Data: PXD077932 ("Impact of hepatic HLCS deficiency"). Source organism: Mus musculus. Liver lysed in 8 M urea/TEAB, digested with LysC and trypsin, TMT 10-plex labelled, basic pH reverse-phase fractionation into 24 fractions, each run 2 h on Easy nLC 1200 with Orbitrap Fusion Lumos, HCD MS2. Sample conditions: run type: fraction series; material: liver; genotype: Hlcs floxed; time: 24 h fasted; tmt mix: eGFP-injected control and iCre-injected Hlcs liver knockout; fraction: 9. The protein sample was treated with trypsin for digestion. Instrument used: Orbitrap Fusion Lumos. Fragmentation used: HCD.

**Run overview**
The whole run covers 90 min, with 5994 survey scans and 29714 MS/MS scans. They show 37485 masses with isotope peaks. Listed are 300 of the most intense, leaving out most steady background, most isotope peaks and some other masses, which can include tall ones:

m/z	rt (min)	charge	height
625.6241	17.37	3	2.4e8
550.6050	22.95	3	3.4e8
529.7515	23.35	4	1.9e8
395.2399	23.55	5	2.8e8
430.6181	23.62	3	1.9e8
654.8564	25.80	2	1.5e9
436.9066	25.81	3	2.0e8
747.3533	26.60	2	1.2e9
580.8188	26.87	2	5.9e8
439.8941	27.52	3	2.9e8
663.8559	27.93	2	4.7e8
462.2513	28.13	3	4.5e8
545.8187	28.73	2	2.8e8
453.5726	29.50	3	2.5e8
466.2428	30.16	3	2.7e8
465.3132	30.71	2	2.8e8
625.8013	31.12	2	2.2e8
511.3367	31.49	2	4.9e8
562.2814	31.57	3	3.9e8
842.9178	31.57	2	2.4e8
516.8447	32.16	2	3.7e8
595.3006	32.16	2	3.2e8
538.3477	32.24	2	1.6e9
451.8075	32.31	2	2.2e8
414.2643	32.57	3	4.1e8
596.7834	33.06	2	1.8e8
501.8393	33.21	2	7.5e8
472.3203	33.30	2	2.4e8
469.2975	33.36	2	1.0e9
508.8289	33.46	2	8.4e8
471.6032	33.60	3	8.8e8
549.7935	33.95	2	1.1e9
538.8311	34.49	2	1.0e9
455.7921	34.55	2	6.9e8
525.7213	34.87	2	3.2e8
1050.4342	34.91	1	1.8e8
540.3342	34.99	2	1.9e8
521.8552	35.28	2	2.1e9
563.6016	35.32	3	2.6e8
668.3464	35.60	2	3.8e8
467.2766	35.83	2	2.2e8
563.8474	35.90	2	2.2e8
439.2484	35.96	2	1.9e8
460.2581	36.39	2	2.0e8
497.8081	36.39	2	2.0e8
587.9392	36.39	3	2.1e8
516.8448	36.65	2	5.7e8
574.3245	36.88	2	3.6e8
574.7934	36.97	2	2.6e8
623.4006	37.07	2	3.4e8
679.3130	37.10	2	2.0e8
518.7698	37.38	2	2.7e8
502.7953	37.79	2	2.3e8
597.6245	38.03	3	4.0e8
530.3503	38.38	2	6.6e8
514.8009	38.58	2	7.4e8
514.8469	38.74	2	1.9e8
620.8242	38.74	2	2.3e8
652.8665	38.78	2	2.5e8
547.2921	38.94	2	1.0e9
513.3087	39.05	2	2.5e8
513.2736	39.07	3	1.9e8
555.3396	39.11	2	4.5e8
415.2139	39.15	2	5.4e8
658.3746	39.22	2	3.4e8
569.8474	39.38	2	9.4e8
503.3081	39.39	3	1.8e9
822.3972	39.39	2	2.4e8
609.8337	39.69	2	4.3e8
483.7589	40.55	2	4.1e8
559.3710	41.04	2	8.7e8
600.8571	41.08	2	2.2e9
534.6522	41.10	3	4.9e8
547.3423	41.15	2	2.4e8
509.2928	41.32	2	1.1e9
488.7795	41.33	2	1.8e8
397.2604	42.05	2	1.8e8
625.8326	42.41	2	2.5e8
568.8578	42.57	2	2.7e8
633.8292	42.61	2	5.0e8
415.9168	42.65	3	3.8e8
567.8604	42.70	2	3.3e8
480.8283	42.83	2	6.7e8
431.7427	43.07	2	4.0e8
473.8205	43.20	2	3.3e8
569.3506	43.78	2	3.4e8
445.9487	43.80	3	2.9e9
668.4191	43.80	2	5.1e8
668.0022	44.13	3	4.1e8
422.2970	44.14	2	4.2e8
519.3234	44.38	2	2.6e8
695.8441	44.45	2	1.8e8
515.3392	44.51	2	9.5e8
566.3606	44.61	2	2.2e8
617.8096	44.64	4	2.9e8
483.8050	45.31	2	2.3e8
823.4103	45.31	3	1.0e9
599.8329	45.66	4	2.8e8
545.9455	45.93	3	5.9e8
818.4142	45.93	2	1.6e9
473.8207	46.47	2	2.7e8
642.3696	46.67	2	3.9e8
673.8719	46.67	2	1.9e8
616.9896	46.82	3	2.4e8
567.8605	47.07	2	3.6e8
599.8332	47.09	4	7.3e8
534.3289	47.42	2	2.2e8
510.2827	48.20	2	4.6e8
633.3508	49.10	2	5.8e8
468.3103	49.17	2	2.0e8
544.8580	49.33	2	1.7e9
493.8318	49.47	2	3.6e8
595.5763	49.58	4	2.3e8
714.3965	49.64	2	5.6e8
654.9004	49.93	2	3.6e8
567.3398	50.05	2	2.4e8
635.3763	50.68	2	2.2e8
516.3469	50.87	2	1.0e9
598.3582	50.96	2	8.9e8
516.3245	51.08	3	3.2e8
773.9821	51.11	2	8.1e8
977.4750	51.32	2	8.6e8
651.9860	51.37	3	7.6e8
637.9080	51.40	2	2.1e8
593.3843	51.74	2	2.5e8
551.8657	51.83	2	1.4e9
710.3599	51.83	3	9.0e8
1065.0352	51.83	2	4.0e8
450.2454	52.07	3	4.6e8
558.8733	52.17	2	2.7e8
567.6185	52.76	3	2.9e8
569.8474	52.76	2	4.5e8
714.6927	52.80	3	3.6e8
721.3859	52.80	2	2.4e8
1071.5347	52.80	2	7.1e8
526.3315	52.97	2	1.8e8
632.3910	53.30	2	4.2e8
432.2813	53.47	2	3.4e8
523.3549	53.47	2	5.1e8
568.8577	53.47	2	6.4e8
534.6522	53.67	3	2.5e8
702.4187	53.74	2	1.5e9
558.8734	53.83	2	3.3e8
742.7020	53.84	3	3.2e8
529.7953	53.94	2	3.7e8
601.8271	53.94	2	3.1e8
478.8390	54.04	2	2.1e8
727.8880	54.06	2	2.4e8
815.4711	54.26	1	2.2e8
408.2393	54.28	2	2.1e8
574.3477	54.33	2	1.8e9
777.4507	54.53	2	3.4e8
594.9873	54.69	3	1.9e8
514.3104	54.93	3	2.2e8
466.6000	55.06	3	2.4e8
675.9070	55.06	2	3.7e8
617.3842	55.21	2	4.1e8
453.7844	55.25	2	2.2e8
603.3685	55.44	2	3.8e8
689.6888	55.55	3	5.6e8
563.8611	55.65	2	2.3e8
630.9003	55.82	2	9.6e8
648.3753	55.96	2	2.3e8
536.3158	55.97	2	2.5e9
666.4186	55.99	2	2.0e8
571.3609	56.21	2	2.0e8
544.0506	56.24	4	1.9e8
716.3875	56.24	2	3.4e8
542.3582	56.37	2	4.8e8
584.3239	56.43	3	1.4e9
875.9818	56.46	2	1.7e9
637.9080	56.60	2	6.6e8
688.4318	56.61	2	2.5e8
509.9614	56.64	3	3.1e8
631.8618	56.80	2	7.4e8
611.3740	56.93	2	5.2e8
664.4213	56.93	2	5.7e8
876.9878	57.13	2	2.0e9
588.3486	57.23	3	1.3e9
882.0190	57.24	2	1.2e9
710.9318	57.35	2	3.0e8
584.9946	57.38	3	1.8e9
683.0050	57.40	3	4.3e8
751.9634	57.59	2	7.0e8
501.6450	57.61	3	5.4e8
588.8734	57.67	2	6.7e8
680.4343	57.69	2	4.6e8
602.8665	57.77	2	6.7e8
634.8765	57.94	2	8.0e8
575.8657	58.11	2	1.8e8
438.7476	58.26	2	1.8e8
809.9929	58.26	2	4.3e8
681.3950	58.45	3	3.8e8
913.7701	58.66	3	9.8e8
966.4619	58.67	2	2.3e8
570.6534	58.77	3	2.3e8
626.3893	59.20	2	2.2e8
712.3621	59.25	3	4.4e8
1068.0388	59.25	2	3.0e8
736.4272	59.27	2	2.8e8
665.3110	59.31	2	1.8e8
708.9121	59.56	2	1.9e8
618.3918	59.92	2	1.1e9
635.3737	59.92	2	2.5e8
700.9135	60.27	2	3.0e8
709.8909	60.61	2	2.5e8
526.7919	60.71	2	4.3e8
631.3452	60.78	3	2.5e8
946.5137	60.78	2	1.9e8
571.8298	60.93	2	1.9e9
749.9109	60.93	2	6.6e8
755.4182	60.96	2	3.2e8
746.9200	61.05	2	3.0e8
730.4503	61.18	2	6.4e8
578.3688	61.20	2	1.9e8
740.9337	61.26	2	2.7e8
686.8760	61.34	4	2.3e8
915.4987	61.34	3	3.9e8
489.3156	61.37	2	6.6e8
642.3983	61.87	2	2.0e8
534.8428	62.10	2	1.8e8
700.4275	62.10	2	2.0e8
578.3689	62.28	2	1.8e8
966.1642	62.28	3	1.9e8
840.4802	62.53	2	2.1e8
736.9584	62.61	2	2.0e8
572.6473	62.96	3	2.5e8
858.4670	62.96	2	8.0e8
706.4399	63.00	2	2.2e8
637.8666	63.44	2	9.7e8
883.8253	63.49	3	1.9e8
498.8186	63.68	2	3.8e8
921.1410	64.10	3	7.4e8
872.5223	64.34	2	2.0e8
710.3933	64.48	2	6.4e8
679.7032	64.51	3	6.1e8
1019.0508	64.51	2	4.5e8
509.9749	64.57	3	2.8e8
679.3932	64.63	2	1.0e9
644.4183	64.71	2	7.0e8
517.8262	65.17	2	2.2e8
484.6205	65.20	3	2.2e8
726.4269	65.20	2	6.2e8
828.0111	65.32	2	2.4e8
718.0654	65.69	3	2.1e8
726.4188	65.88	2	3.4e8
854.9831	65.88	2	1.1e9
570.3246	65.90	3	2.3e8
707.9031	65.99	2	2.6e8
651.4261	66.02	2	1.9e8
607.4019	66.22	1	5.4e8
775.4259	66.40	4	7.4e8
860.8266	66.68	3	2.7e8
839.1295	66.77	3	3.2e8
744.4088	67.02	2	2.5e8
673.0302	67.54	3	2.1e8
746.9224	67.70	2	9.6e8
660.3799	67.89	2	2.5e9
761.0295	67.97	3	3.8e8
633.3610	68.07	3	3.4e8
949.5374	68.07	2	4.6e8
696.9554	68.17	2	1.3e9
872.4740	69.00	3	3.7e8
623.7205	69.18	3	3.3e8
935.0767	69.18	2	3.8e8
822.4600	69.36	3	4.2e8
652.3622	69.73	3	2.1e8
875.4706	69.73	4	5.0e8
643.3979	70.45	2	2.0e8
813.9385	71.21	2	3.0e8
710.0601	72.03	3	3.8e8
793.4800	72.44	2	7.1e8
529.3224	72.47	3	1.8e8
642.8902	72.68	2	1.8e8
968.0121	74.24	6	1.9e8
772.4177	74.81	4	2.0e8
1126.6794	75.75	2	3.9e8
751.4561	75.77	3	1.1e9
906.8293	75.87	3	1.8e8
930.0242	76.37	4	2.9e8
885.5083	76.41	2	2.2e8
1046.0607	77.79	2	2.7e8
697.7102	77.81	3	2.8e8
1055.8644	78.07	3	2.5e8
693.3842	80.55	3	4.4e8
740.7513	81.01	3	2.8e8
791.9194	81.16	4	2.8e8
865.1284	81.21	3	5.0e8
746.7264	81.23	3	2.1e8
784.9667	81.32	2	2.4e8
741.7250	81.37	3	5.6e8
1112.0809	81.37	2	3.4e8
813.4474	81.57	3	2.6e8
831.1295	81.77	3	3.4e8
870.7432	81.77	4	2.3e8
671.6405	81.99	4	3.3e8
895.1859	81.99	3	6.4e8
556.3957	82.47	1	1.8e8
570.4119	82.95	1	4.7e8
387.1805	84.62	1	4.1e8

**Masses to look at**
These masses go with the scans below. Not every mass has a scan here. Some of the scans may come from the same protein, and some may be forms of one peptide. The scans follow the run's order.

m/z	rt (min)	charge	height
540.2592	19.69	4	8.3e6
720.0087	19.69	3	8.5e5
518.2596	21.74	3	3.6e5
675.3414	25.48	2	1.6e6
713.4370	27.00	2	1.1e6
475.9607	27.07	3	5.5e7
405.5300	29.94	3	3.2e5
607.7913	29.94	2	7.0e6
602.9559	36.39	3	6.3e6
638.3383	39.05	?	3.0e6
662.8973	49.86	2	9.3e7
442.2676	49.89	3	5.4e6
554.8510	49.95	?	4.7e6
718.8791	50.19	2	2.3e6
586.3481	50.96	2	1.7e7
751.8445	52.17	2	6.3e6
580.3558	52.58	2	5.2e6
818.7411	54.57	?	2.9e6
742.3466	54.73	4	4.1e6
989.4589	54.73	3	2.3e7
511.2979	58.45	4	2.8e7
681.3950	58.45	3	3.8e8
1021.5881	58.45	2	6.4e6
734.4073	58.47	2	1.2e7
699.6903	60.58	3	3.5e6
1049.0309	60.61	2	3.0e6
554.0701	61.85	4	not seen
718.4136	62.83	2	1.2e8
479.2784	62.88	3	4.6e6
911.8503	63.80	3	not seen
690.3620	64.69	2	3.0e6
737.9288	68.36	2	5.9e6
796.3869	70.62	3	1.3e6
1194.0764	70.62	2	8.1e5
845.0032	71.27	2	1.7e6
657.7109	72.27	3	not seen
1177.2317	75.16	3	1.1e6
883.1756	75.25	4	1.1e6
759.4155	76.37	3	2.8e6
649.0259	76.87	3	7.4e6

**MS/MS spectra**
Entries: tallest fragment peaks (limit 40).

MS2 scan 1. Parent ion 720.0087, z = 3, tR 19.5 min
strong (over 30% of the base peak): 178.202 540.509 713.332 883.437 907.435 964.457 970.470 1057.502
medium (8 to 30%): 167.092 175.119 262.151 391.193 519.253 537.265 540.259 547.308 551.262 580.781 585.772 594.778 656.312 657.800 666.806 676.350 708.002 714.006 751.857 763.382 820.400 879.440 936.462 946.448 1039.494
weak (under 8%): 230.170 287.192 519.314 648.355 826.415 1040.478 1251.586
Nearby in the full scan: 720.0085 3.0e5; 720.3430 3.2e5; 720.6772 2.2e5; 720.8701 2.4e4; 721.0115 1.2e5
Candidate peptides:
- [TMT6plex]-GPYESGSGHSSGLGHQESR (99%)
Protein: Hornerin (HRNR, Q86YZ3, Homo sapiens), a common contaminant
Fragment assignments:
175.12: y_1
230.17: intact tag
262.15: y_2
287.19: b_1
391.19: y_3
519.25: y_4
519.31: a_3
547.31: b_3
551.26: b_9++
585.77: b_10-H2O++
594.78: b_10++
648.36: a_4
656.31: y_5
657.80: b_12-H2O++
666.81: b_12++
676.35: b_4
713.33: y_6
714.01: p-H2O+++
751.86: b_14++
763.38: b_5
820.40: b_6
826.42: y_7
879.44: a_7
883.44: y_8
907.44: b_7
936.46: a_8
946.45: b_8-H2O
964.46: b_8
970.47: y_9
1039.49: y_10-H2O
1040.48: y_10-NH3
1057.50: y_10
1251.59: y_12

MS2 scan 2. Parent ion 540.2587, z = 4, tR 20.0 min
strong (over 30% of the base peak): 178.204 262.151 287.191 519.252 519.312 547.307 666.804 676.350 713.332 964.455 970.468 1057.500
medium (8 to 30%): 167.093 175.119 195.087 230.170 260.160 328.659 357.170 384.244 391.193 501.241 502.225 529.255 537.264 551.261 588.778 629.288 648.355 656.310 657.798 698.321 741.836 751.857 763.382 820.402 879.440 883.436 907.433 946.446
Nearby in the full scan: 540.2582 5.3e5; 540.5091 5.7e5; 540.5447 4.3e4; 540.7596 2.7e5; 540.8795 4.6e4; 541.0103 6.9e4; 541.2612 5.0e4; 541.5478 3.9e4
The same neutral mass as scan 1, at another charge and at about the same time. Recurring here: that scan's y_2, y_3, y_4, y_5, y_6, y_8, y_9 and y_10.
Candidate peptides:
- [TMT6plex]-GPYESGSGHSSGLGHQESR (99%)
Protein: Hornerin (HRNR, Q86YZ3, Homo sapiens), a common contaminant
Fragment assignments:
167.09: int GH-CO
175.12: y_1
195.09: int GH
230.17: intact tag
262.15: y_2
287.19: b_1
328.66: y_5++
357.17: y_6++
384.24: b_2
391.19: y_3
501.24: y_4-H2O
502.23: y_4-NH3
519.25: y_4
519.31: a_3
529.26: y_10++
547.31: b_3
551.26: b_9++
588.78: y_11-H2O++
629.29: b_11-H2O++
648.36: a_4
656.31: y_5
657.80: b_12-H2O++
666.80: b_12++
676.35: b_4
698.32: y_14++
713.33: y_6
741.84: y_15++
751.86: b_14++
763.38: b_5
820.40: b_6
879.44: a_7
883.44: y_8
907.43: b_7
946.45: b_8-H2O
964.46: b_8
970.47: y_9
1057.50: y_10

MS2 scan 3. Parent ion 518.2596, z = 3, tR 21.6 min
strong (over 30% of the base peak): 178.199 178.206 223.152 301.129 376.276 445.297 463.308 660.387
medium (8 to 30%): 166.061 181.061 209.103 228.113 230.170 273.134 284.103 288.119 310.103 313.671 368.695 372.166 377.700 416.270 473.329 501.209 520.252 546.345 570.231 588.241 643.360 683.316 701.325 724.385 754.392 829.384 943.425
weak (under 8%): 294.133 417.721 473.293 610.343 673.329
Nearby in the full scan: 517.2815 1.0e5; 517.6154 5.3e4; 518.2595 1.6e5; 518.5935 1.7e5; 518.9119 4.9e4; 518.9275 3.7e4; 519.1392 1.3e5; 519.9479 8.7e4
Candidate peptides:
- YHAESLQNM[Oxidation]SK[TMT6plex] (99%)
Protein: Protein HEXIM1 (Hexim1, Q8R409)
Fragment assignments:
209.10: int HA
223.15: y_2-H2O++
230.17: intact tag
273.13: a_2
288.12: int AES
301.13: b_2
372.17: b_3
376.28: y_1
417.72: y_5-H2O++
445.30: y_2-H2O
463.31: y_2
501.21: b_4
546.35: y_3-CH4SO
570.23: b_5-H2O
588.24: b_5
610.34: y_3
660.39: y_4-CH4SO
673.33: a_6
683.32: b_6-H2O
701.33: b_6
724.39: y_4
829.38: b_7
943.43: b_8

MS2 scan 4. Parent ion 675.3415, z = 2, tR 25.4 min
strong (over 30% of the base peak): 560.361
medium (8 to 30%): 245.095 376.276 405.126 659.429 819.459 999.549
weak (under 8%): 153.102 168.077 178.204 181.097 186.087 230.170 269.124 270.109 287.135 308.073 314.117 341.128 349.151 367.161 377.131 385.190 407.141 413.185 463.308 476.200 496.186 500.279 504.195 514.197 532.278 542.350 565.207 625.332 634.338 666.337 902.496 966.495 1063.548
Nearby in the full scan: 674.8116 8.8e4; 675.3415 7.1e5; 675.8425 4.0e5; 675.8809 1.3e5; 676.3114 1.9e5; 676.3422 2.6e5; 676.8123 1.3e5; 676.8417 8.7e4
Candidate peptides:
- QGTPM[Oxidation]C[Carbamidomethyl]VPSK[TMT6plex] (99%)
Protein: Eukaryotic translation initiation factor 5B (Eif5b, Q05D44)
Fragment assignments:
168.08: b_2-H2O
186.09: b_2
230.17: intact tag
245.10: int PM[Oxidation]
269.12: b_3-H2O
270.11: b_3-NH3
287.14: b_3
308.07: int M[Oxidation]C[Carbamidomethyl]
367.16: b_4-NH3
376.28: y_1
405.13: int PM[Oxidation]C[Carbamidomethyl]
407.14: int M[Oxidation]C[Carbamidomethyl]V
463.31: y_2
500.28: y_7-CH4SO++
504.20: int PM[Oxidation]C[Carbamidomethyl]V
514.20: b_5-NH3
532.28: y_7++
542.35: y_3-H2O
560.36: y_3
659.43: y_4
666.34: p-H2O++
819.46: y_5
902.50: y_6-CH4SO
966.50: y_6
999.55: y_7-CH4SO
1063.55: y_7

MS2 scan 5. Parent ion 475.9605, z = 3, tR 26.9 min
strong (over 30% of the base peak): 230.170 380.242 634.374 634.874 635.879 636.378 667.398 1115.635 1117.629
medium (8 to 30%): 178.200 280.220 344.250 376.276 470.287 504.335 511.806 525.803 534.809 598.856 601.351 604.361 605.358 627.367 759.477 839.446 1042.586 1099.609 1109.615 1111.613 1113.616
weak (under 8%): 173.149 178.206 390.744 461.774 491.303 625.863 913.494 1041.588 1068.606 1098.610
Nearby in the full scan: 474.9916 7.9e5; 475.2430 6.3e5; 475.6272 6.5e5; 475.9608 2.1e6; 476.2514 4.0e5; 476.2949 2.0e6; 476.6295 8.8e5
Candidate peptides:
- [TMT6plex]-K[TMT6plex]GYAGDK[TMT6plex] (90%)
Protein: Laminin subunit alpha-1 (Lama1, P19137)
Fragment assignments:
230.17: intact tag
376.28: y_1
470.29: p-NH3+++
491.30: y_2
525.80: b_6++
601.35: y_4-H2O
839.45: y_6

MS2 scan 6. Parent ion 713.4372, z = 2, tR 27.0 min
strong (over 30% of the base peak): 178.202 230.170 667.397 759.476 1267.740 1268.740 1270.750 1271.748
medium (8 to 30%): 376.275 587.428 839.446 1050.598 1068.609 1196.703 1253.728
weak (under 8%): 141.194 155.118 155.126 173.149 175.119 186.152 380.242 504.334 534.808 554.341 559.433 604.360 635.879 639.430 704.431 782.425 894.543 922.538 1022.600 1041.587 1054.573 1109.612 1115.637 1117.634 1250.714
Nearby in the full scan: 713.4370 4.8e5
Candidate peptides:
- [TMT6plex]-K[TMT6plex]GYAGDK[TMT6plex] (85%)
Protein: Laminin subunit alpha-1 (Lama1, P19137)
Fragment assignments:
230.17: intact tag
376.28: y_1
559.43: a_1
587.43: b_1
704.43: p-H2O++
782.43: y_5
839.45: y_6
1022.60: a_6
1050.60: b_6

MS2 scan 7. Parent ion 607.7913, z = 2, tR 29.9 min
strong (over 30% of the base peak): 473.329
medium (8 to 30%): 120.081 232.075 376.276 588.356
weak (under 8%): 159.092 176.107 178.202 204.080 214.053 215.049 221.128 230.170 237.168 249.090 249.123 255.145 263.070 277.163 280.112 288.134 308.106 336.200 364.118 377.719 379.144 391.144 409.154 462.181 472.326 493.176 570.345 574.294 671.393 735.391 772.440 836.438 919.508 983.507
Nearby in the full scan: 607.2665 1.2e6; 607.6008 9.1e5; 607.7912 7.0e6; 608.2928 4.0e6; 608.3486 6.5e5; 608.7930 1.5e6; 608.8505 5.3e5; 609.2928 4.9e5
Candidate peptides:
- AC[Carbamidomethyl]FTM[Oxidation]DPK[TMT6plex] (99%)
Protein: Valine--tRNA ligase (Vars1, Q9Z1Q9)
Fragment assignments:
120.08: immonium F
204.08: a_2
221.13: int FT-CO
230.17: intact tag
232.08: b_2
249.09: int TM[Oxidation]
249.12: int FT
263.07: int M[Oxidation]D
280.11: int C[Carbamidomethyl]F-CO
308.11: int C[Carbamidomethyl]F
364.12: int TM[Oxidation]D
376.28: y_1
379.14: b_3
391.14: int C[Carbamidomethyl]FT-H2O
409.15: int C[Carbamidomethyl]FT
462.18: b_4-H2O
473.33: y_2
570.35: y_3-H2O
588.36: y_3
671.39: y_4-CH4SO
735.39: y_4
772.44: y_5-CH4SO
836.44: y_5
919.51: y_6-CH4SO
983.51: y_6

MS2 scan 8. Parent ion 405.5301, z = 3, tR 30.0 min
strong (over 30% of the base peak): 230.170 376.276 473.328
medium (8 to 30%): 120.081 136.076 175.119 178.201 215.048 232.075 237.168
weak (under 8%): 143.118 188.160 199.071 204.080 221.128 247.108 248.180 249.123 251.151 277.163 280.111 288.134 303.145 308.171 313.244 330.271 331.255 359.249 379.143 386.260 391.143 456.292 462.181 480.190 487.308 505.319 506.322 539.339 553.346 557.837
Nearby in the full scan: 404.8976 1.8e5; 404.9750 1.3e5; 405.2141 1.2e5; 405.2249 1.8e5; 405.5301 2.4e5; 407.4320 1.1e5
The same neutral mass as scan 7, in a different charge state and at about the same time. Recurring here: that scan's b_2, b_3, y_1 and y_2.
Candidate peptides:
- AC[Carbamidomethyl]FTM[Oxidation]DPK[TMT6plex] (99%)
Protein: Valine--tRNA ligase (Vars1, Q9Z1Q9)
Fragment assignments:
120.08: immonium F
204.08: a_2
221.13: int FT-CO
230.17: intact tag
232.08: b_2
237.17: y_2++
249.12: int FT
359.25: y_1-NH3
376.28: y_1
379.14: b_3
462.18: b_4-H2O
473.33: y_2
480.19: b_4

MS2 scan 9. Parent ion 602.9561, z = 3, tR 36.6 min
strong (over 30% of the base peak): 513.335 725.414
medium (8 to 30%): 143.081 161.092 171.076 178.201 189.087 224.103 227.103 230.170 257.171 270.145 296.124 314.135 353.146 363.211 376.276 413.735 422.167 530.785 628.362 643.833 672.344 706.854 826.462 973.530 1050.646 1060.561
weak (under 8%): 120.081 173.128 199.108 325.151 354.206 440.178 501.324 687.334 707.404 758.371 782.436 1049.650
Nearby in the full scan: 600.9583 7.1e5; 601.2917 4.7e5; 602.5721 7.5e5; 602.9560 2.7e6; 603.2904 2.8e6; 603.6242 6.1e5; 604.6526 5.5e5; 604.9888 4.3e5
Candidate peptides: no confident match

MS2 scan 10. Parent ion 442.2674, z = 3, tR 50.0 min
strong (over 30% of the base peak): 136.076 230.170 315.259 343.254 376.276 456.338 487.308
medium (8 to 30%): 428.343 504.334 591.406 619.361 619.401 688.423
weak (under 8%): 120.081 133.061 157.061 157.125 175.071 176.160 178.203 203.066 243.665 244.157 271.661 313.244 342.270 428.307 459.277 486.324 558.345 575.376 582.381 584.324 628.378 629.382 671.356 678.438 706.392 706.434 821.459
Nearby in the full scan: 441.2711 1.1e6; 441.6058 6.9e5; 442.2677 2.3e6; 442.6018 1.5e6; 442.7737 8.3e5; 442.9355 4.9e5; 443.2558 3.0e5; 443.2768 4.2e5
Candidate peptides:
- [TMT6plex]-ILYSDQK[TMT6plex] (95%)
Protein: Urocanate hydratase (Uroc1, Q8VC12) (or a close relative)
Fragment assignments:
136.08: immonium Y
175.07: int SD-CO
203.07: int SD
230.17: intact tag
244.16: y_2-NH3++
315.26: a_1
343.25: b_1
376.28: y_1
428.34: a_2
456.34: b_2
486.32: y_2-H2O
487.31: y_2-NH3
504.33: y_2
591.41: a_3
619.36: y_3
619.40: b_3
678.44: a_4
688.42: b_4-H2O
706.39: y_4
706.43: b_4
821.46: b_5

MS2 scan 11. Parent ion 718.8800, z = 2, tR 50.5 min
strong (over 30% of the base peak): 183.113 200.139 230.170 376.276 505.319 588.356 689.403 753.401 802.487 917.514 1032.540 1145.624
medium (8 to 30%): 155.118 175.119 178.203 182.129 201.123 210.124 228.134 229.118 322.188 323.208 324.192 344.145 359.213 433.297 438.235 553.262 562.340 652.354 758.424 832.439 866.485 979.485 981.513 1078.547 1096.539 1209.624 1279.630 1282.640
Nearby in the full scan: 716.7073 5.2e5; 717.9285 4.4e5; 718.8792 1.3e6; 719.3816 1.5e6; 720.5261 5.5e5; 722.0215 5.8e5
Candidate peptides:
- [TMT6plex]-EVATQVEEFR (90%)
Protein: DNA-directed RNA polymerase, mitochondrial (Polrmt, Q8BKF1)
Fragment assignments:
175.12: y_1
230.17: intact tag
322.19: y_2
359.21: b_1
758.42: b_5
979.49: y_8
1078.55: y_9

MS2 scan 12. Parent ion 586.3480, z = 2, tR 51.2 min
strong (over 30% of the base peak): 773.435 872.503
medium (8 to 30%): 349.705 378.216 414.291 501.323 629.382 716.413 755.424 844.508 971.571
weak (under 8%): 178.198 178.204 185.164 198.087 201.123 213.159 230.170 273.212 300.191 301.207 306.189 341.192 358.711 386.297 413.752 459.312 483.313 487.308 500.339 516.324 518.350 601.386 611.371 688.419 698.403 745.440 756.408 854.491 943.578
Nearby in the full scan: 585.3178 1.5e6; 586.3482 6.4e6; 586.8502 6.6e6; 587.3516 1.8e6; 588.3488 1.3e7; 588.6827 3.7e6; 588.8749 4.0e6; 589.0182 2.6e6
Candidate peptides: no peptide assigned

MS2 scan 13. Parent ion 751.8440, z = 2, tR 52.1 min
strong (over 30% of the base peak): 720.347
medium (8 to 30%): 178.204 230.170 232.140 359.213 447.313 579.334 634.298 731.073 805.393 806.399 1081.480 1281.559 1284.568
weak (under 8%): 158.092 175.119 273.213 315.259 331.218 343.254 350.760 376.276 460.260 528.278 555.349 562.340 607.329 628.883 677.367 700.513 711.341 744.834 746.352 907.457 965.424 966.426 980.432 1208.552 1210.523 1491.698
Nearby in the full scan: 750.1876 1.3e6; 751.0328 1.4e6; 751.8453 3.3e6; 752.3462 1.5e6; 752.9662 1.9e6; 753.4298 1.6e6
Candidate peptides:
- [TMT6plex]-ETFM[Oxidation]DC[Carbamidomethyl]LEGR (99%)
Protein: Prothrombin (F2, P19221)
Fragment assignments:
158.09: y_1-NH3
175.12: y_1
230.17: intact tag
232.14: y_2
331.22: a_1
359.21: b_1
460.26: b_2
579.33: a_3
607.33: b_3
634.30: y_5
805.39: b_5-CH4SO
965.42: b_6-CH4SO

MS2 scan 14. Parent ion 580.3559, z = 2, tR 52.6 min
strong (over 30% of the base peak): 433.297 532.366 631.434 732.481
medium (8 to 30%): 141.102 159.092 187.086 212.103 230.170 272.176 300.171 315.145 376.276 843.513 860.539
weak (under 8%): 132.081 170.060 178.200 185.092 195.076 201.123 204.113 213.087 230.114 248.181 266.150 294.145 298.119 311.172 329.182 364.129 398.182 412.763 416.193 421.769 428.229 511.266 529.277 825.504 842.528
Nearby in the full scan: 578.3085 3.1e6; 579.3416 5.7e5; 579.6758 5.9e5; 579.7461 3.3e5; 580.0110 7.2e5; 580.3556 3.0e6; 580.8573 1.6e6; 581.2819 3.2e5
Candidate peptides:
- LWQTVVGK[TMT6plex] (99%)
Protein: Serine-threonine kinase receptor-associated protein (Strap, Q9Z1Z2)
Fragment assignments:
159.09: immonium W
201.12: int TV
212.10: int QT-H2O
230.11: int QT
230.17: intact tag
272.18: a_2
300.17: b_2
311.17: int QTV-H2O
315.15: int WQ
329.18: int QTV
376.28: y_1
398.18: int WQT-H2O
416.19: int WQT
421.77: y_6-H2O++
428.23: b_3
433.30: y_2
511.27: b_4-H2O
529.28: b_4
532.37: y_3
631.43: y_4
732.48: y_5
842.53: y_6-H2O
843.51: y_6-NH3
860.54: y_6

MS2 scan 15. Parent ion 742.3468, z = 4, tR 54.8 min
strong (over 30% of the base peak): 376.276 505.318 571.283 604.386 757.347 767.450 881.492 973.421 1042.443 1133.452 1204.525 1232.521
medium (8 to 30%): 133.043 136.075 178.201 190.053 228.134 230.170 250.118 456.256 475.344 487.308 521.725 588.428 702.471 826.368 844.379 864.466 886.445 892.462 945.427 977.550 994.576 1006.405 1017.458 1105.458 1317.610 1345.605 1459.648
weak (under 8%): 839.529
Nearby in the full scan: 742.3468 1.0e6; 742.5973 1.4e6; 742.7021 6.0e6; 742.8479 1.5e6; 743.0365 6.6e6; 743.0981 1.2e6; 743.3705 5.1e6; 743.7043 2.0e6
Candidate peptides:
- [Acetyl]-M[Oxidation]EGYQRPC[Carbamidomethyl]DEVGFNADEAHNIVK[TMT6plex] (90%)
Protein: Dynein light chain Tctex-type 3 (Dynlt3, P56387)
Fragment assignments:
133.04: immonium C(cam)
136.08: immonium Y
190.05: b_1
230.17: intact tag
376.28: y_1
475.34: y_2
588.43: y_3
702.47: y_4
839.53: y_5

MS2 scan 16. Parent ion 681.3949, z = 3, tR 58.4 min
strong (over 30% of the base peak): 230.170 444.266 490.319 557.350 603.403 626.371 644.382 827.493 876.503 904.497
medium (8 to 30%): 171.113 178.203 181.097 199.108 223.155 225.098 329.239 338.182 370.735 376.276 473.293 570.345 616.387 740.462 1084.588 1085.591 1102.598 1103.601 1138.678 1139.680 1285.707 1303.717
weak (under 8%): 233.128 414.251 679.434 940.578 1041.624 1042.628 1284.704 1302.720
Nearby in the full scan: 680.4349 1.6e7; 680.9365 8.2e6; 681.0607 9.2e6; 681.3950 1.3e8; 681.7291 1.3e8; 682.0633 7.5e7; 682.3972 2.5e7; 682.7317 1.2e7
Candidate peptides:
- [TMT6plex]-VDLSPYPTISHINK[TMT6plex] (99%)
Protein: Maleylacetoacetate isomerase (Gstz1, Q9WVL0)
Fragment assignments:
171.11: int PT-CO
181.10: int PT-H2O
199.11: int PT
225.10: int SH
230.17: intact tag
329.24: b_1
338.18: int ISH
370.74: y_4++
376.28: y_1
414.25: y_5++
444.27: b_2
473.29: y_2-NH3
490.32: y_2
557.35: b_3
603.40: y_3
616.39: a_4
626.37: b_4-H2O
644.38: b_4
740.46: y_4
827.49: y_5
876.50: a_6
904.50: b_6
940.58: y_6
1041.62: y_7
1042.63: y_7 13C
1084.59: b_8-H2O
1085.59: b_8-H2O 13C
1102.60: b_8
1103.60: b_8 13C
1138.68: y_8
1139.68: y_8 13C
1284.70: b_10-H2O
1285.71: b_10-H2O 13C
1302.72: b_10

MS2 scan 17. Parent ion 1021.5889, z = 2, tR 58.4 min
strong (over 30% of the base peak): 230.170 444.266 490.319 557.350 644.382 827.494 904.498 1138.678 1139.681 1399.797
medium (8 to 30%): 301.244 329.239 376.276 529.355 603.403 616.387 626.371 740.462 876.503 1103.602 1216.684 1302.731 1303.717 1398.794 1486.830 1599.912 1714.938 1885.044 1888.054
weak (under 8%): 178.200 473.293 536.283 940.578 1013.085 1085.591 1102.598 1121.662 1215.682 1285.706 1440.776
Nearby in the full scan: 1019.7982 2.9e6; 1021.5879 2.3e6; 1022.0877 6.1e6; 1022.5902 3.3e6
The same neutral mass as scan 16, in a different charge state and at about the same time. Shared peaks include scan 16's b_8, y_1, y_2, y_3, y_4, y_5, y_6 and y_8.
Candidate peptides:
- [TMT6plex]-VDLSPYPTISHINK[TMT6plex] (99%)
Protein: Maleylacetoacetate isomerase (Gstz1, Q9WVL0)
Fragment assignments:
230.17: intact tag
301.24: a_1
329.24: b_1
376.28: y_1
444.27: b_2
473.29: y_2-NH3
490.32: y_2
529.36: a_3
536.28: int PTISH
557.35: b_3
603.40: y_3
616.39: a_4
626.37: b_4-H2O
644.38: b_4
740.46: y_4
827.49: y_5
876.50: a_6
904.50: b_6
940.58: y_6
1013.09: p-NH3++
1102.60: b_8
1103.60: b_8 13C
1121.66: y_8-NH3
1138.68: y_8
1139.68: y_8 13C
1215.68: b_9
1398.79: y_10

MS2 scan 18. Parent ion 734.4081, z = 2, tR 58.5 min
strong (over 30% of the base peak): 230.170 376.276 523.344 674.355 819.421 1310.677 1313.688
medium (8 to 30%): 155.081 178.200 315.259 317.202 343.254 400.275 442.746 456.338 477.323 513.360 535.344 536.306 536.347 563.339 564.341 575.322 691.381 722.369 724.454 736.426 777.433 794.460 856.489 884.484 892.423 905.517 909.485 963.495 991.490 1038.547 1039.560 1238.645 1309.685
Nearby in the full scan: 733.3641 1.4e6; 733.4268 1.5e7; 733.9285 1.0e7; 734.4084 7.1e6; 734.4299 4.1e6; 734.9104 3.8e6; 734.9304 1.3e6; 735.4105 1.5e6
Candidate peptides:
- [TMT6plex]-SLEDW[Dioxidation]VTK[TMT6plex] (90%)
Protein: Cytochrome P450 2D9 (Cyp2d9, P11714) (or a close relative)
Fragment assignments:
230.17: intact tag
317.20: b_1
376.28: y_1
477.32: y_2
674.36: b_4
777.43: y_4-NH3
794.46: y_4
892.42: b_5
909.49: y_5
963.50: a_6
991.49: b_6

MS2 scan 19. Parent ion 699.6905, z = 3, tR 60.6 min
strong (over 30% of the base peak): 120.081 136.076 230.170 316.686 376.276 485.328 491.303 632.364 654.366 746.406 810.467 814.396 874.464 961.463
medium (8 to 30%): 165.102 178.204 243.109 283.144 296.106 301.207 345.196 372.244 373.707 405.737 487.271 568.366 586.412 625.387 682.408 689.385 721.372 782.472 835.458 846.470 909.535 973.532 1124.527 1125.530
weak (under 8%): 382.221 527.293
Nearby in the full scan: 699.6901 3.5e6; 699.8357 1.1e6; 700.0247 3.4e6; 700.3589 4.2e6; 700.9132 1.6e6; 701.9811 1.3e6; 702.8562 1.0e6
Candidate peptides:
- [TMT6plex]-AALM[Oxidation]GGQVYFC[Carbamidomethyl]YDK[TMT6plex] (99%)
Protein: 3 beta-hydroxysteroid dehydrogenase type 7 (Hsd3b7, Q9EQC1)
Fragment assignments:
120.08: immonium F
136.08: immonium Y
230.17: intact tag
243.11: int GGQ
301.21: b_1
372.24: b_2
376.28: y_1
485.33: b_3
491.30: y_2
568.37: b_4-CH4SO
625.39: b_5-CH4SO
632.36: b_4
654.37: y_3
682.41: b_6-CH4SO
689.39: b_5
746.41: b_6
810.47: b_7-CH4SO
814.40: y_4
846.47: a_7
874.46: b_7
909.54: b_8-CH4SO
961.46: y_5
973.53: b_8
1124.53: y_6
1125.53: y_6 13C

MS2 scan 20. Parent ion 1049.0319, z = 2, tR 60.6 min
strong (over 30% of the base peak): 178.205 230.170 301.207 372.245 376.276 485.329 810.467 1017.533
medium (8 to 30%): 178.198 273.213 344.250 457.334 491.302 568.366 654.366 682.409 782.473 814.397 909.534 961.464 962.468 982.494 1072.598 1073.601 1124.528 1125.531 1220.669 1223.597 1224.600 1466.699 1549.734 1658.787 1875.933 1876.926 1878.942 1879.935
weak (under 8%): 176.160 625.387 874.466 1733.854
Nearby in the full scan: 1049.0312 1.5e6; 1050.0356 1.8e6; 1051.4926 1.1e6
The same neutral mass as scan 19, at another charge and at about the same time. Recurring here: that scan's b_3, b_7, y_1, y_2, y_3, y_4, y_5 and y_6.
Candidate peptides:
- [TMT6plex]-AALM[Oxidation]GGQVYFC[Carbamidomethyl]YDK[TMT6plex] (99%)
Protein: 3 beta-hydroxysteroid dehydrogenase type 7 (Hsd3b7, Q9EQC1)
Fragment assignments:
230.17: intact tag
273.21: a_1
301.21: b_1
344.25: a_2
372.25: b_2
376.28: y_1
457.33: a_3
485.33: b_3
491.30: y_2
568.37: b_4-CH4SO
625.39: b_5-CH4SO
654.37: y_3
682.41: b_6-CH4SO
810.47: b_7-CH4SO
814.40: y_4
874.47: b_7
909.53: b_8-CH4SO
961.46: y_5
962.47: y_5 13C
1072.60: b_9-CH4SO
1073.60: b_9-CH4SO 13C
1124.53: y_6
1125.53: y_6 13C
1223.60: y_7

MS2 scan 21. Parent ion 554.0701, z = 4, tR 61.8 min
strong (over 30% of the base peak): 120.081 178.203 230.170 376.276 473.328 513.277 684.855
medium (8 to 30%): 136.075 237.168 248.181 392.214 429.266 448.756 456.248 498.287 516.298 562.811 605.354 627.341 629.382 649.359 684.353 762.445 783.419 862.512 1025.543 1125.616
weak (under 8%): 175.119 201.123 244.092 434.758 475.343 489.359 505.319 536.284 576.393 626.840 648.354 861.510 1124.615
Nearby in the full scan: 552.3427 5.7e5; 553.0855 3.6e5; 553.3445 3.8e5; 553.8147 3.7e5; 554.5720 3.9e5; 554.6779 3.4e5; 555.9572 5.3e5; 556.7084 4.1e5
Candidate peptides:
- [TMT6plex]-ITSHDIEVQDFLIPK[TMT6plex] (99%)
Protein: Cytochrome P450 2D9 (Cyp2d9, P11714)
Fragment assignments:
120.08: immonium F
230.17: intact tag
237.17: y_2++
244.09: int QD
376.28: y_1
392.21: b_5++
448.76: b_6++
473.33: y_2
513.28: b_7++
562.81: b_8++
626.84: b_9++
627.34: b_9++ 13C
684.35: b_10++
684.86: b_10++ 13C
783.42: b_5
1025.54: b_7
1124.62: b_8

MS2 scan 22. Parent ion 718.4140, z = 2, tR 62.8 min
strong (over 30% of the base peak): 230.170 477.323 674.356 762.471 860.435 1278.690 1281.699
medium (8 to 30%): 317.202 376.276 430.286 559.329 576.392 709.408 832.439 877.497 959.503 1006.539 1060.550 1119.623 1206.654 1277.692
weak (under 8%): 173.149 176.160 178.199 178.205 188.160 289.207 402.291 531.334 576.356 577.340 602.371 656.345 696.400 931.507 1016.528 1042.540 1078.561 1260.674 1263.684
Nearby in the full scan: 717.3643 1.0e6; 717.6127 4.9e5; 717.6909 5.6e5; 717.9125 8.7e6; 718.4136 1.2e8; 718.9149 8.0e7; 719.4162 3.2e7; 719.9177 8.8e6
Against scan 18, this peptide measures about 31.99 Da lighter. The peaks in common include that scan's b_1, b_4, y_1 and y_2. Moved by the same mass: that scan's b_5 to 860.44, b_6 to 959.50, y_4 to 762.47, y_5 to 877.50.
Candidate peptides:
- [TMT6plex]-SLEDWVTK[TMT6plex] (99%)
Protein: Cytochrome P450 2D9 (Cyp2d9, P11714) (or a close relative)
Fragment assignments:
230.17: intact tag
289.21: a_1
317.20: b_1
376.28: y_1
402.29: a_2
430.29: b_2
477.32: y_2
531.33: a_3
559.33: b_3
576.39: y_3
656.35: b_4-H2O
674.36: b_4
709.41: p-H2O++
762.47: y_4
832.44: a_5
860.44: b_5
877.50: y_5
931.51: a_6
959.50: b_6
1006.54: y_6
1042.54: b_7-H2O
1060.55: b_7
1119.62: y_7

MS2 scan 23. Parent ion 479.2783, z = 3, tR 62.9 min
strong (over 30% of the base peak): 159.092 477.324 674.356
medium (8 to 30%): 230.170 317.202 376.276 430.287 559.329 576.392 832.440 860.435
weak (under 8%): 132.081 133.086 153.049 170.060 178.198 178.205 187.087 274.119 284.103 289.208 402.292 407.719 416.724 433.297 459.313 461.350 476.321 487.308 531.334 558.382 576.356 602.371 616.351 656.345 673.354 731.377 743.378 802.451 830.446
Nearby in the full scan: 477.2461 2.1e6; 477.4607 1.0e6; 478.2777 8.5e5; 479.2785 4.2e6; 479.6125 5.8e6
Same neutral mass as scan 22, in a different charge state and at about the same time. Recurring here: that scan's b_1, b_2, b_3, b_4, b_5, y_1, y_2 and y_3.
Candidate peptides:
- [TMT6plex]-SLEDWVTK[TMT6plex] (99%)
Protein: Cytochrome P450 2D9 (Cyp2d9, P11714) (or a close relative)
Fragment assignments:
159.09: immonium W
230.17: intact tag
289.21: a_1
317.20: b_1
376.28: y_1
402.29: a_2
430.29: b_2
459.31: y_2-H2O
477.32: y_2
531.33: a_3
558.38: y_3-H2O
559.33: b_3
576.39: y_3
656.35: b_4-H2O
674.36: b_4
832.44: a_5
860.44: b_5

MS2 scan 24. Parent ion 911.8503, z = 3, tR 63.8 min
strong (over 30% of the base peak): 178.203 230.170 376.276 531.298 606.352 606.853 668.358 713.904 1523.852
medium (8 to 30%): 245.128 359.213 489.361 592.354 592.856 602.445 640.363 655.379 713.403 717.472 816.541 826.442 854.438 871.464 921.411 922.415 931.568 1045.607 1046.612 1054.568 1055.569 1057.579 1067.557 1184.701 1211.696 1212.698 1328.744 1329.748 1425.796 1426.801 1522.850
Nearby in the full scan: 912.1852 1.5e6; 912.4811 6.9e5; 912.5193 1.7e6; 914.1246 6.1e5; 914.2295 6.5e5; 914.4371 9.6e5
Candidate peptides:
- [TMT6plex]-ETAHWK[TMT6plex]PPPWNDVDILK[TMT6plex] (99%)
Protein: NADH dehydrogenase [ubiquinone] iron-sulfur protein 2, mitochondrial (Ndufs2, Q91WD5)
Fragment assignments:
230.17: intact tag
359.21: b_1
376.28: y_1
489.36: y_2
531.30: b_3
602.45: y_3
606.35: b_6++
606.85: b_6++ 13C
640.36: a_4
668.36: b_4
713.40: y_10++
717.47: y_4
816.54: y_5
826.44: a_5
854.44: b_5
931.57: y_6
1045.61: y_7
1046.61: y_7 13C
1211.70: b_6
1212.70: b_6 13C
1328.74: y_9
1425.80: y_10
1522.85: y_11

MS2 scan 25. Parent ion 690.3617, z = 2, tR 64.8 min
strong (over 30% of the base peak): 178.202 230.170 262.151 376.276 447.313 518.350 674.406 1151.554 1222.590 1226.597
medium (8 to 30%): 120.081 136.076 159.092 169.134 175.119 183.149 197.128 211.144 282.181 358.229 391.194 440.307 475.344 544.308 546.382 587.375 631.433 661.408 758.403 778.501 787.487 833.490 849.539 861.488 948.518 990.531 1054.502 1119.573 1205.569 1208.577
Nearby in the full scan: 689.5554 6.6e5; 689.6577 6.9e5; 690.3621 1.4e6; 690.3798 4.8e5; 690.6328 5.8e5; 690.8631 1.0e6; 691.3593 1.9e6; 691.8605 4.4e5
Candidate peptides:
- [TMT6plex]-PLFSWEESR (99%)
Protein: 3 beta-hydroxysteroid dehydrogenase type 7 (Hsd3b7, Q9EQC1)
Fragment assignments:
120.08: immonium F
159.09: immonium W
175.12: y_1
230.17: intact tag
262.15: y_2
391.19: y_3
440.31: b_2
587.38: b_3
674.41: b_4

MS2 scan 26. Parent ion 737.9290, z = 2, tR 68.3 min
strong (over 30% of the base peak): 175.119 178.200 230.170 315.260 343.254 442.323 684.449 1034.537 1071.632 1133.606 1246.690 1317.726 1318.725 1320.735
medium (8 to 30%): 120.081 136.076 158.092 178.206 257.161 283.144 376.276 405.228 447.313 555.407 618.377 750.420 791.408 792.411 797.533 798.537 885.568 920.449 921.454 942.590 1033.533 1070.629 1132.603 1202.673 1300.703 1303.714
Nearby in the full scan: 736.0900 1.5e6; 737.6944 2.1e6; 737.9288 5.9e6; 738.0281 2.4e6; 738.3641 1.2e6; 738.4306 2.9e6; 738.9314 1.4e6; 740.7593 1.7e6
Candidate peptides:
- [TMT6plex]-LVLELSGEMVR (99%)
Protein: NADH dehydrogenase [ubiquinone] iron-sulfur protein 2, mitochondrial (Ndufs2, Q91WD5)
Fragment assignments:
158.09: y_1-NH3
175.12: y_1
230.17: intact tag
257.16: y_2-NH3
315.26: a_1
343.25: b_1
405.23: y_3
442.32: b_2
555.41: b_3
684.45: b_4
791.41: y_7
797.53: b_5
920.45: y_8
1033.53: y_9
1070.63: b_8
1132.60: y_10

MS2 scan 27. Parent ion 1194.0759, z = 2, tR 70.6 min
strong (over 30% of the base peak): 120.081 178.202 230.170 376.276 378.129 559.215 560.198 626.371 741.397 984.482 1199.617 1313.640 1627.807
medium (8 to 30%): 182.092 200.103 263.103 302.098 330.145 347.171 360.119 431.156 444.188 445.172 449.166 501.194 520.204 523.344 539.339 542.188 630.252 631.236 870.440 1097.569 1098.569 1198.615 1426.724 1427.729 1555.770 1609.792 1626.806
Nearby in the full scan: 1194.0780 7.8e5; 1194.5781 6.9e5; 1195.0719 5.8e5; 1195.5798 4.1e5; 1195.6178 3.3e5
Candidate peptides:
- QAFDDAIAELDTLNEDSYK[TMT6plex] (99%)
Protein: 14-3-3 protein eta (Ywhah, P68510)
Fragment assignments:
120.08: immonium F
182.09: b_2-H2O
200.10: b_2
230.17: intact tag
263.10: int FD
302.10: int DDA
330.15: b_3-NH3
347.17: b_3
376.28: y_1
378.13: int FDD
444.19: b_4-H2O
445.17: b_4-NH3
449.17: int AFDD
539.34: y_2
559.22: b_5-H2O
560.20: b_5-NH3
626.37: y_3
630.25: b_6-H2O
631.24: b_6-NH3
741.40: y_4
870.44: y_5
984.48: y_6
1097.57: y_7
1098.57: y_7 13C
1198.62: y_8
1199.62: y_8 13C
1313.64: y_9
1426.72: y_10
1427.73: y_10 13C
1555.77: y_11
1609.79: y_12-NH3
1626.81: y_12

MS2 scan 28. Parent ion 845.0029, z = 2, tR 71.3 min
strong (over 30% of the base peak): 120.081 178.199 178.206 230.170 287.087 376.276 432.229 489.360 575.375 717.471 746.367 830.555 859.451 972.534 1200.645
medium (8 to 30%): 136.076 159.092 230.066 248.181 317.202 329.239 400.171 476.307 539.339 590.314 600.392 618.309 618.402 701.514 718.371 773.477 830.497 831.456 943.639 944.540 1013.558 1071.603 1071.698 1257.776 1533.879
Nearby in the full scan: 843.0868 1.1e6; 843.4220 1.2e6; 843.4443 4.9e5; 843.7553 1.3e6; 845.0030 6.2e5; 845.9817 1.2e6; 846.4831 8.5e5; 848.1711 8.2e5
Candidate peptides:
- [TMT6plex]-SDWQLIVELK[TMT6plex] (99%)
Protein: Eukaryotic translation initiation factor 5B (Eif5b, Q05D44)
Fragment assignments:
159.09: immonium W
230.17: intact tag
317.20: b_1
376.28: y_1
432.23: b_2
489.36: y_2
590.31: a_3
600.39: y_3-H2O
618.31: b_3
618.40: y_3
717.47: y_4
718.37: a_4
746.37: b_4
830.56: y_5
831.46: a_5
859.45: b_5
943.64: y_6
944.54: a_6
972.53: b_6
1071.60: b_7
1071.70: y_7
1200.65: b_8
1257.78: y_8

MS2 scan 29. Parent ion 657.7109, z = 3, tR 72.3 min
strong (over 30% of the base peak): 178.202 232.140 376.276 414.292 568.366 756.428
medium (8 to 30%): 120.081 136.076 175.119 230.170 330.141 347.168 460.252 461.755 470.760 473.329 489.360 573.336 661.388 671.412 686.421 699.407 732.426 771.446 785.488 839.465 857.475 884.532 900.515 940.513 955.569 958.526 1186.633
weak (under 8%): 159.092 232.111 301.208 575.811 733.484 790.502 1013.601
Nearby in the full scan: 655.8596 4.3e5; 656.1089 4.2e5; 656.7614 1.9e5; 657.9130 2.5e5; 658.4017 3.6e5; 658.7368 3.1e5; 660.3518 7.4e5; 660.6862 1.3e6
Candidate peptides:
- [TMT6plex]-ALPGMGTTIDVILIN[Deamidated]GR (99%)
Protein: Eukaryotic translation initiation factor 5B (Eif5b, Q05D44)
Fragment assignments:
175.12: y_1
230.17: intact tag
232.14: y_2
301.21: b_1
330.14: y_3-NH3
347.17: y_3
414.29: b_2
460.25: y_4
568.37: b_4
573.34: y_5
671.41: a_5
686.42: y_6
699.41: b_5
756.43: b_6
785.49: y_7
839.47: b_7-H2O
857.48: b_7
900.52: y_8
940.51: b_8-H2O
958.53: b_8
1013.60: y_9
1186.63: b_10

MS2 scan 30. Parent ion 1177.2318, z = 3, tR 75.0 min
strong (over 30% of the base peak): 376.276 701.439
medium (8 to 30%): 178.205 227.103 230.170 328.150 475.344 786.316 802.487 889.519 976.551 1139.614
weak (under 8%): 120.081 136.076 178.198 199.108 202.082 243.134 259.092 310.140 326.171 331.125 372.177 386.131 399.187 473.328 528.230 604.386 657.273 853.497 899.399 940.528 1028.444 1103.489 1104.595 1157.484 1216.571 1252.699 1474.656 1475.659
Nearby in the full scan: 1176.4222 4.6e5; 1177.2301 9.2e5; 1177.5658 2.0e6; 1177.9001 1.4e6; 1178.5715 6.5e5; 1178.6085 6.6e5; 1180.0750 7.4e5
Candidate peptides:
- IGFPETAEEELEEIASENSDSIYSSTPEVK[TMT6plex] (90%)
Protein: Serine-threonine kinase receptor-associated protein (Strap, Q9Z1Z2)
Fragment assignments:
120.08: immonium F
136.08: immonium Y
199.11: int TP
202.08: int NS
227.10: int PE
230.17: intact tag
243.13: int EL
259.09: int EE
310.14: int PET-H2O
326.17: int PEV
328.15: int PET
331.13: int SEN
372.18: int EEL
376.28: y_1
399.19: int PETA
475.34: y_2
528.23: int PETAE
604.39: y_3
657.27: int PETAEE
701.44: y_4
802.49: y_5
889.52: y_6
976.55: y_7
1103.49: b_10
1139.61: y_8
1216.57: b_11
1252.70: y_9
1474.66: b_13
1475.66: b_13 13C

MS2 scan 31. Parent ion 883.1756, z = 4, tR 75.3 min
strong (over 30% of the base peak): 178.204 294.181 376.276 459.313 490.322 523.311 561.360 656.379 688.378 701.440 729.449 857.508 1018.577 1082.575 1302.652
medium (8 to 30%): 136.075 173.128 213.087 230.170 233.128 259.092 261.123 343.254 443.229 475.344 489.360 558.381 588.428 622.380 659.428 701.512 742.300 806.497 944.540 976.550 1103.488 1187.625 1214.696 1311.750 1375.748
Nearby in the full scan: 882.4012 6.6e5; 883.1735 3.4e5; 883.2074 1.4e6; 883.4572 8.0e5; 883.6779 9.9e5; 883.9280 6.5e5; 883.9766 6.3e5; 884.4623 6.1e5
The same neutral mass as scan 30, at another charge and at about the same time. The peaks in common include that scan's b_10, y_1, y_2, y_4 and y_7.
Candidate peptides:
- IGFPETAEEELEEIASENSDSIYSSTPEVK[TMT6plex] (60%)
Protein: Serine-threonine kinase receptor-associated protein (Strap, Q9Z1Z2), if the peptide is right
Fragment assignments:
136.08: immonium Y
230.17: intact tag
294.18: y_3-NH3++
376.28: y_1
475.34: y_2
701.44: y_4
976.55: y_7
1103.49: b_10

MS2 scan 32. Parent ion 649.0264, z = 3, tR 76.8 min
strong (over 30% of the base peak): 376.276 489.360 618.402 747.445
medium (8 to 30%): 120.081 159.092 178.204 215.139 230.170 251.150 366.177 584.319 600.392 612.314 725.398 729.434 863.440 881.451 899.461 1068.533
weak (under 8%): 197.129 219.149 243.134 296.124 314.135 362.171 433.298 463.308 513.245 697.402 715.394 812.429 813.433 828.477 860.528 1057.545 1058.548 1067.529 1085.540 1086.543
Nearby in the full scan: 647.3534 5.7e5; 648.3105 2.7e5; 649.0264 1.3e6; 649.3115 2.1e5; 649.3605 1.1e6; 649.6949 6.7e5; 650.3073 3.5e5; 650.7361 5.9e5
Candidate peptides:
- VFDLHLSSWLEELK[TMT6plex] (99%)
Protein: 3 beta-hydroxysteroid dehydrogenase type 7 (Hsd3b7, Q9EQC1)
Fragment assignments:
120.08: immonium F
159.09: immonium W
215.14: int LE-CO
219.15: a_2
230.17: intact tag
243.13: int LE
251.15: int LH
362.17: b_3
366.18: int DLH
376.28: y_1
489.36: y_2
513.25: int FDLH
584.32: a_5
600.39: y_3-H2O
612.31: b_5
618.40: y_3
697.40: a_6
725.40: b_6
729.43: y_4-H2O
747.45: y_4
812.43: b_7
860.53: y_5
881.45: b_8-H2O
899.46: b_8
1057.55: a_9
1058.55: a_9 13C
1067.53: b_9-H2O
1085.54: b_9

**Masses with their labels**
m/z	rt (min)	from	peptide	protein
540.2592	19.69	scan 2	[TMT6plex]-GPYESGSGHSSGLGHQESR	HRNR of Homo sapiens, a contaminant
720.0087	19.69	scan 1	[TMT6plex]-GPYESGSGHSSGLGHQESR	HRNR of Homo sapiens, a contaminant
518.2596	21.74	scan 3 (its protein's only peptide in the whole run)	YHAESLQNM[Oxidation]SK[TMT6plex]	Hexim1 (rests on one peptide)
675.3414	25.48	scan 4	QGTPM[Oxidation]C[Carbamidomethyl]VPSK[TMT6plex]	Eif5b
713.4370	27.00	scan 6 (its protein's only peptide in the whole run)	[TMT6plex]-K[TMT6plex]GYAGDK[TMT6plex]	Lama1 (rests on one peptide)
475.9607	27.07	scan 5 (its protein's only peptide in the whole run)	[TMT6plex]-K[TMT6plex]GYAGDK[TMT6plex]	Lama1 (rests on one peptide)
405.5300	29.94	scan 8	AC[Carbamidomethyl]FTM[Oxidation]DPK[TMT6plex]	Vars1
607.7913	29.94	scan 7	AC[Carbamidomethyl]FTM[Oxidation]DPK[TMT6plex]	Vars1
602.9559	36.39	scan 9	unknown	-
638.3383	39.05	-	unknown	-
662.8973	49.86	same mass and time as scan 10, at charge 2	[TMT6plex]-ILYSDQK[TMT6plex]	Uroc1 (or a close relative)
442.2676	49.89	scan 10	[TMT6plex]-ILYSDQK[TMT6plex]	Uroc1 (or a close relative)
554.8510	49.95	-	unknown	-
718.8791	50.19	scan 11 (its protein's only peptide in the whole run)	[TMT6plex]-EVATQVEEFR	Polrmt (rests on one peptide)
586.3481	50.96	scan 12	unknown	-
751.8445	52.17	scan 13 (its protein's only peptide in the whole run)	[TMT6plex]-ETFM[Oxidation]DC[Carbamidomethyl]LEGR	F2 (rests on one peptide)
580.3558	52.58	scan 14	LWQTVVGK[TMT6plex]	Strap
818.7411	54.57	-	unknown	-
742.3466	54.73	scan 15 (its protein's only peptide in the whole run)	[Acetyl]-M[Oxidation]EGYQRPC[Carbamidomethyl]DEVGFNADEAHNIVK[TMT6plex]	Dynlt3 (rests on one peptide)
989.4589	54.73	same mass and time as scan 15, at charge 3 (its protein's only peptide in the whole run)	[Acetyl]-M[Oxidation]EGYQRPC[Carbamidomethyl]DEVGFNADEAHNIVK[TMT6plex]	Dynlt3 (rests on one peptide)
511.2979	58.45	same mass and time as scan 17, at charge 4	[TMT6plex]-VDLSPYPTISHINK[TMT6plex]	Gstz1
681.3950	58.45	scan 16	[TMT6plex]-VDLSPYPTISHINK[TMT6plex]	Gstz1
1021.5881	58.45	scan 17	[TMT6plex]-VDLSPYPTISHINK[TMT6plex]	Gstz1
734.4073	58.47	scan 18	[TMT6plex]-SLEDW[Dioxidation]VTK[TMT6plex]	Cyp2d9 (or a close relative)
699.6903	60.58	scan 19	[TMT6plex]-AALM[Oxidation]GGQVYFC[Carbamidomethyl]YDK[TMT6plex]	Hsd3b7
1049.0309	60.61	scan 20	[TMT6plex]-AALM[Oxidation]GGQVYFC[Carbamidomethyl]YDK[TMT6plex]	Hsd3b7
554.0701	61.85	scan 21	[TMT6plex]-ITSHDIEVQDFLIPK[TMT6plex]	Cyp2d9
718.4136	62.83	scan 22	[TMT6plex]-SLEDWVTK[TMT6plex]	Cyp2d9 (or a close relative)
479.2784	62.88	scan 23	[TMT6plex]-SLEDWVTK[TMT6plex]	Cyp2d9 (or a close relative)
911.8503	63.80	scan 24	[TMT6plex]-ETAHWK[TMT6plex]PPPWNDVDILK[TMT6plex]	Ndufs2
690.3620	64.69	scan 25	[TMT6plex]-PLFSWEESR	Hsd3b7
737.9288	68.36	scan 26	[TMT6plex]-LVLELSGEMVR	Ndufs2
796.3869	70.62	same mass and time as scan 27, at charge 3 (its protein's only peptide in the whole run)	QAFDDAIAELDTLNEDSYK[TMT6plex]	Ywhah (rests on one peptide)
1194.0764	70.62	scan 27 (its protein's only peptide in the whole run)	QAFDDAIAELDTLNEDSYK[TMT6plex]	Ywhah (rests on one peptide)
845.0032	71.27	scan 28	[TMT6plex]-SDWQLIVELK[TMT6plex]	Eif5b
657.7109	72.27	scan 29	[TMT6plex]-ALPGMGTTIDVILIN[Deamidated]GR	Eif5b
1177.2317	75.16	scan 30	IGFPETAEEELEEIASENSDSIYSSTPEVK[TMT6plex]	Strap
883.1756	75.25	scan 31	IGFPETAEEELEEIASENSDSIYSSTPEVK[TMT6plex] (uncertain)	Strap, if the peptide is right
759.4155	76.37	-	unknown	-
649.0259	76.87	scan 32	VFDLHLSSWLEELK[TMT6plex]	Hsd3b7

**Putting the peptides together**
- Scans 4, 28 and 29: 3 peptides of Eukaryotic translation initiation factor 5B (Eif5b, Q05D44). These scans cover residues 861-877, 1117-1126 and 1201-1210 of its 1216 residues.
- Scans 14 and 30: 2 peptides of Serine-threonine kinase receptor-associated protein (Strap, Q9Z1Z2). These scans cover residues 291-298 and 320-349 of its 350 residues. Scan 31 may belong here too.
- Scans 18, 21, 22 and 23: 2 peptides of Cytochrome P450 2D9 (Cyp2d9, P11714). These scans cover residues 151-158 and 380-394 of its 504 residues. 1 of the peptides could also come from a close relative.
- Scans 19, 20, 25 and 32: 3 peptides of 3 beta-hydroxysteroid dehydrogenase type 7 (Hsd3b7, Q9EQC1). These scans cover residues 41-54, 249-262 and 346-354 of its 369 residues.
- Scans 24 and 26: 2 peptides of NADH dehydrogenase [ubiquinone] iron-sulfur protein 2, mitochondrial (Ndufs2, Q91WD5). These scans cover residues 57-73 and 97-107 of its 463 residues.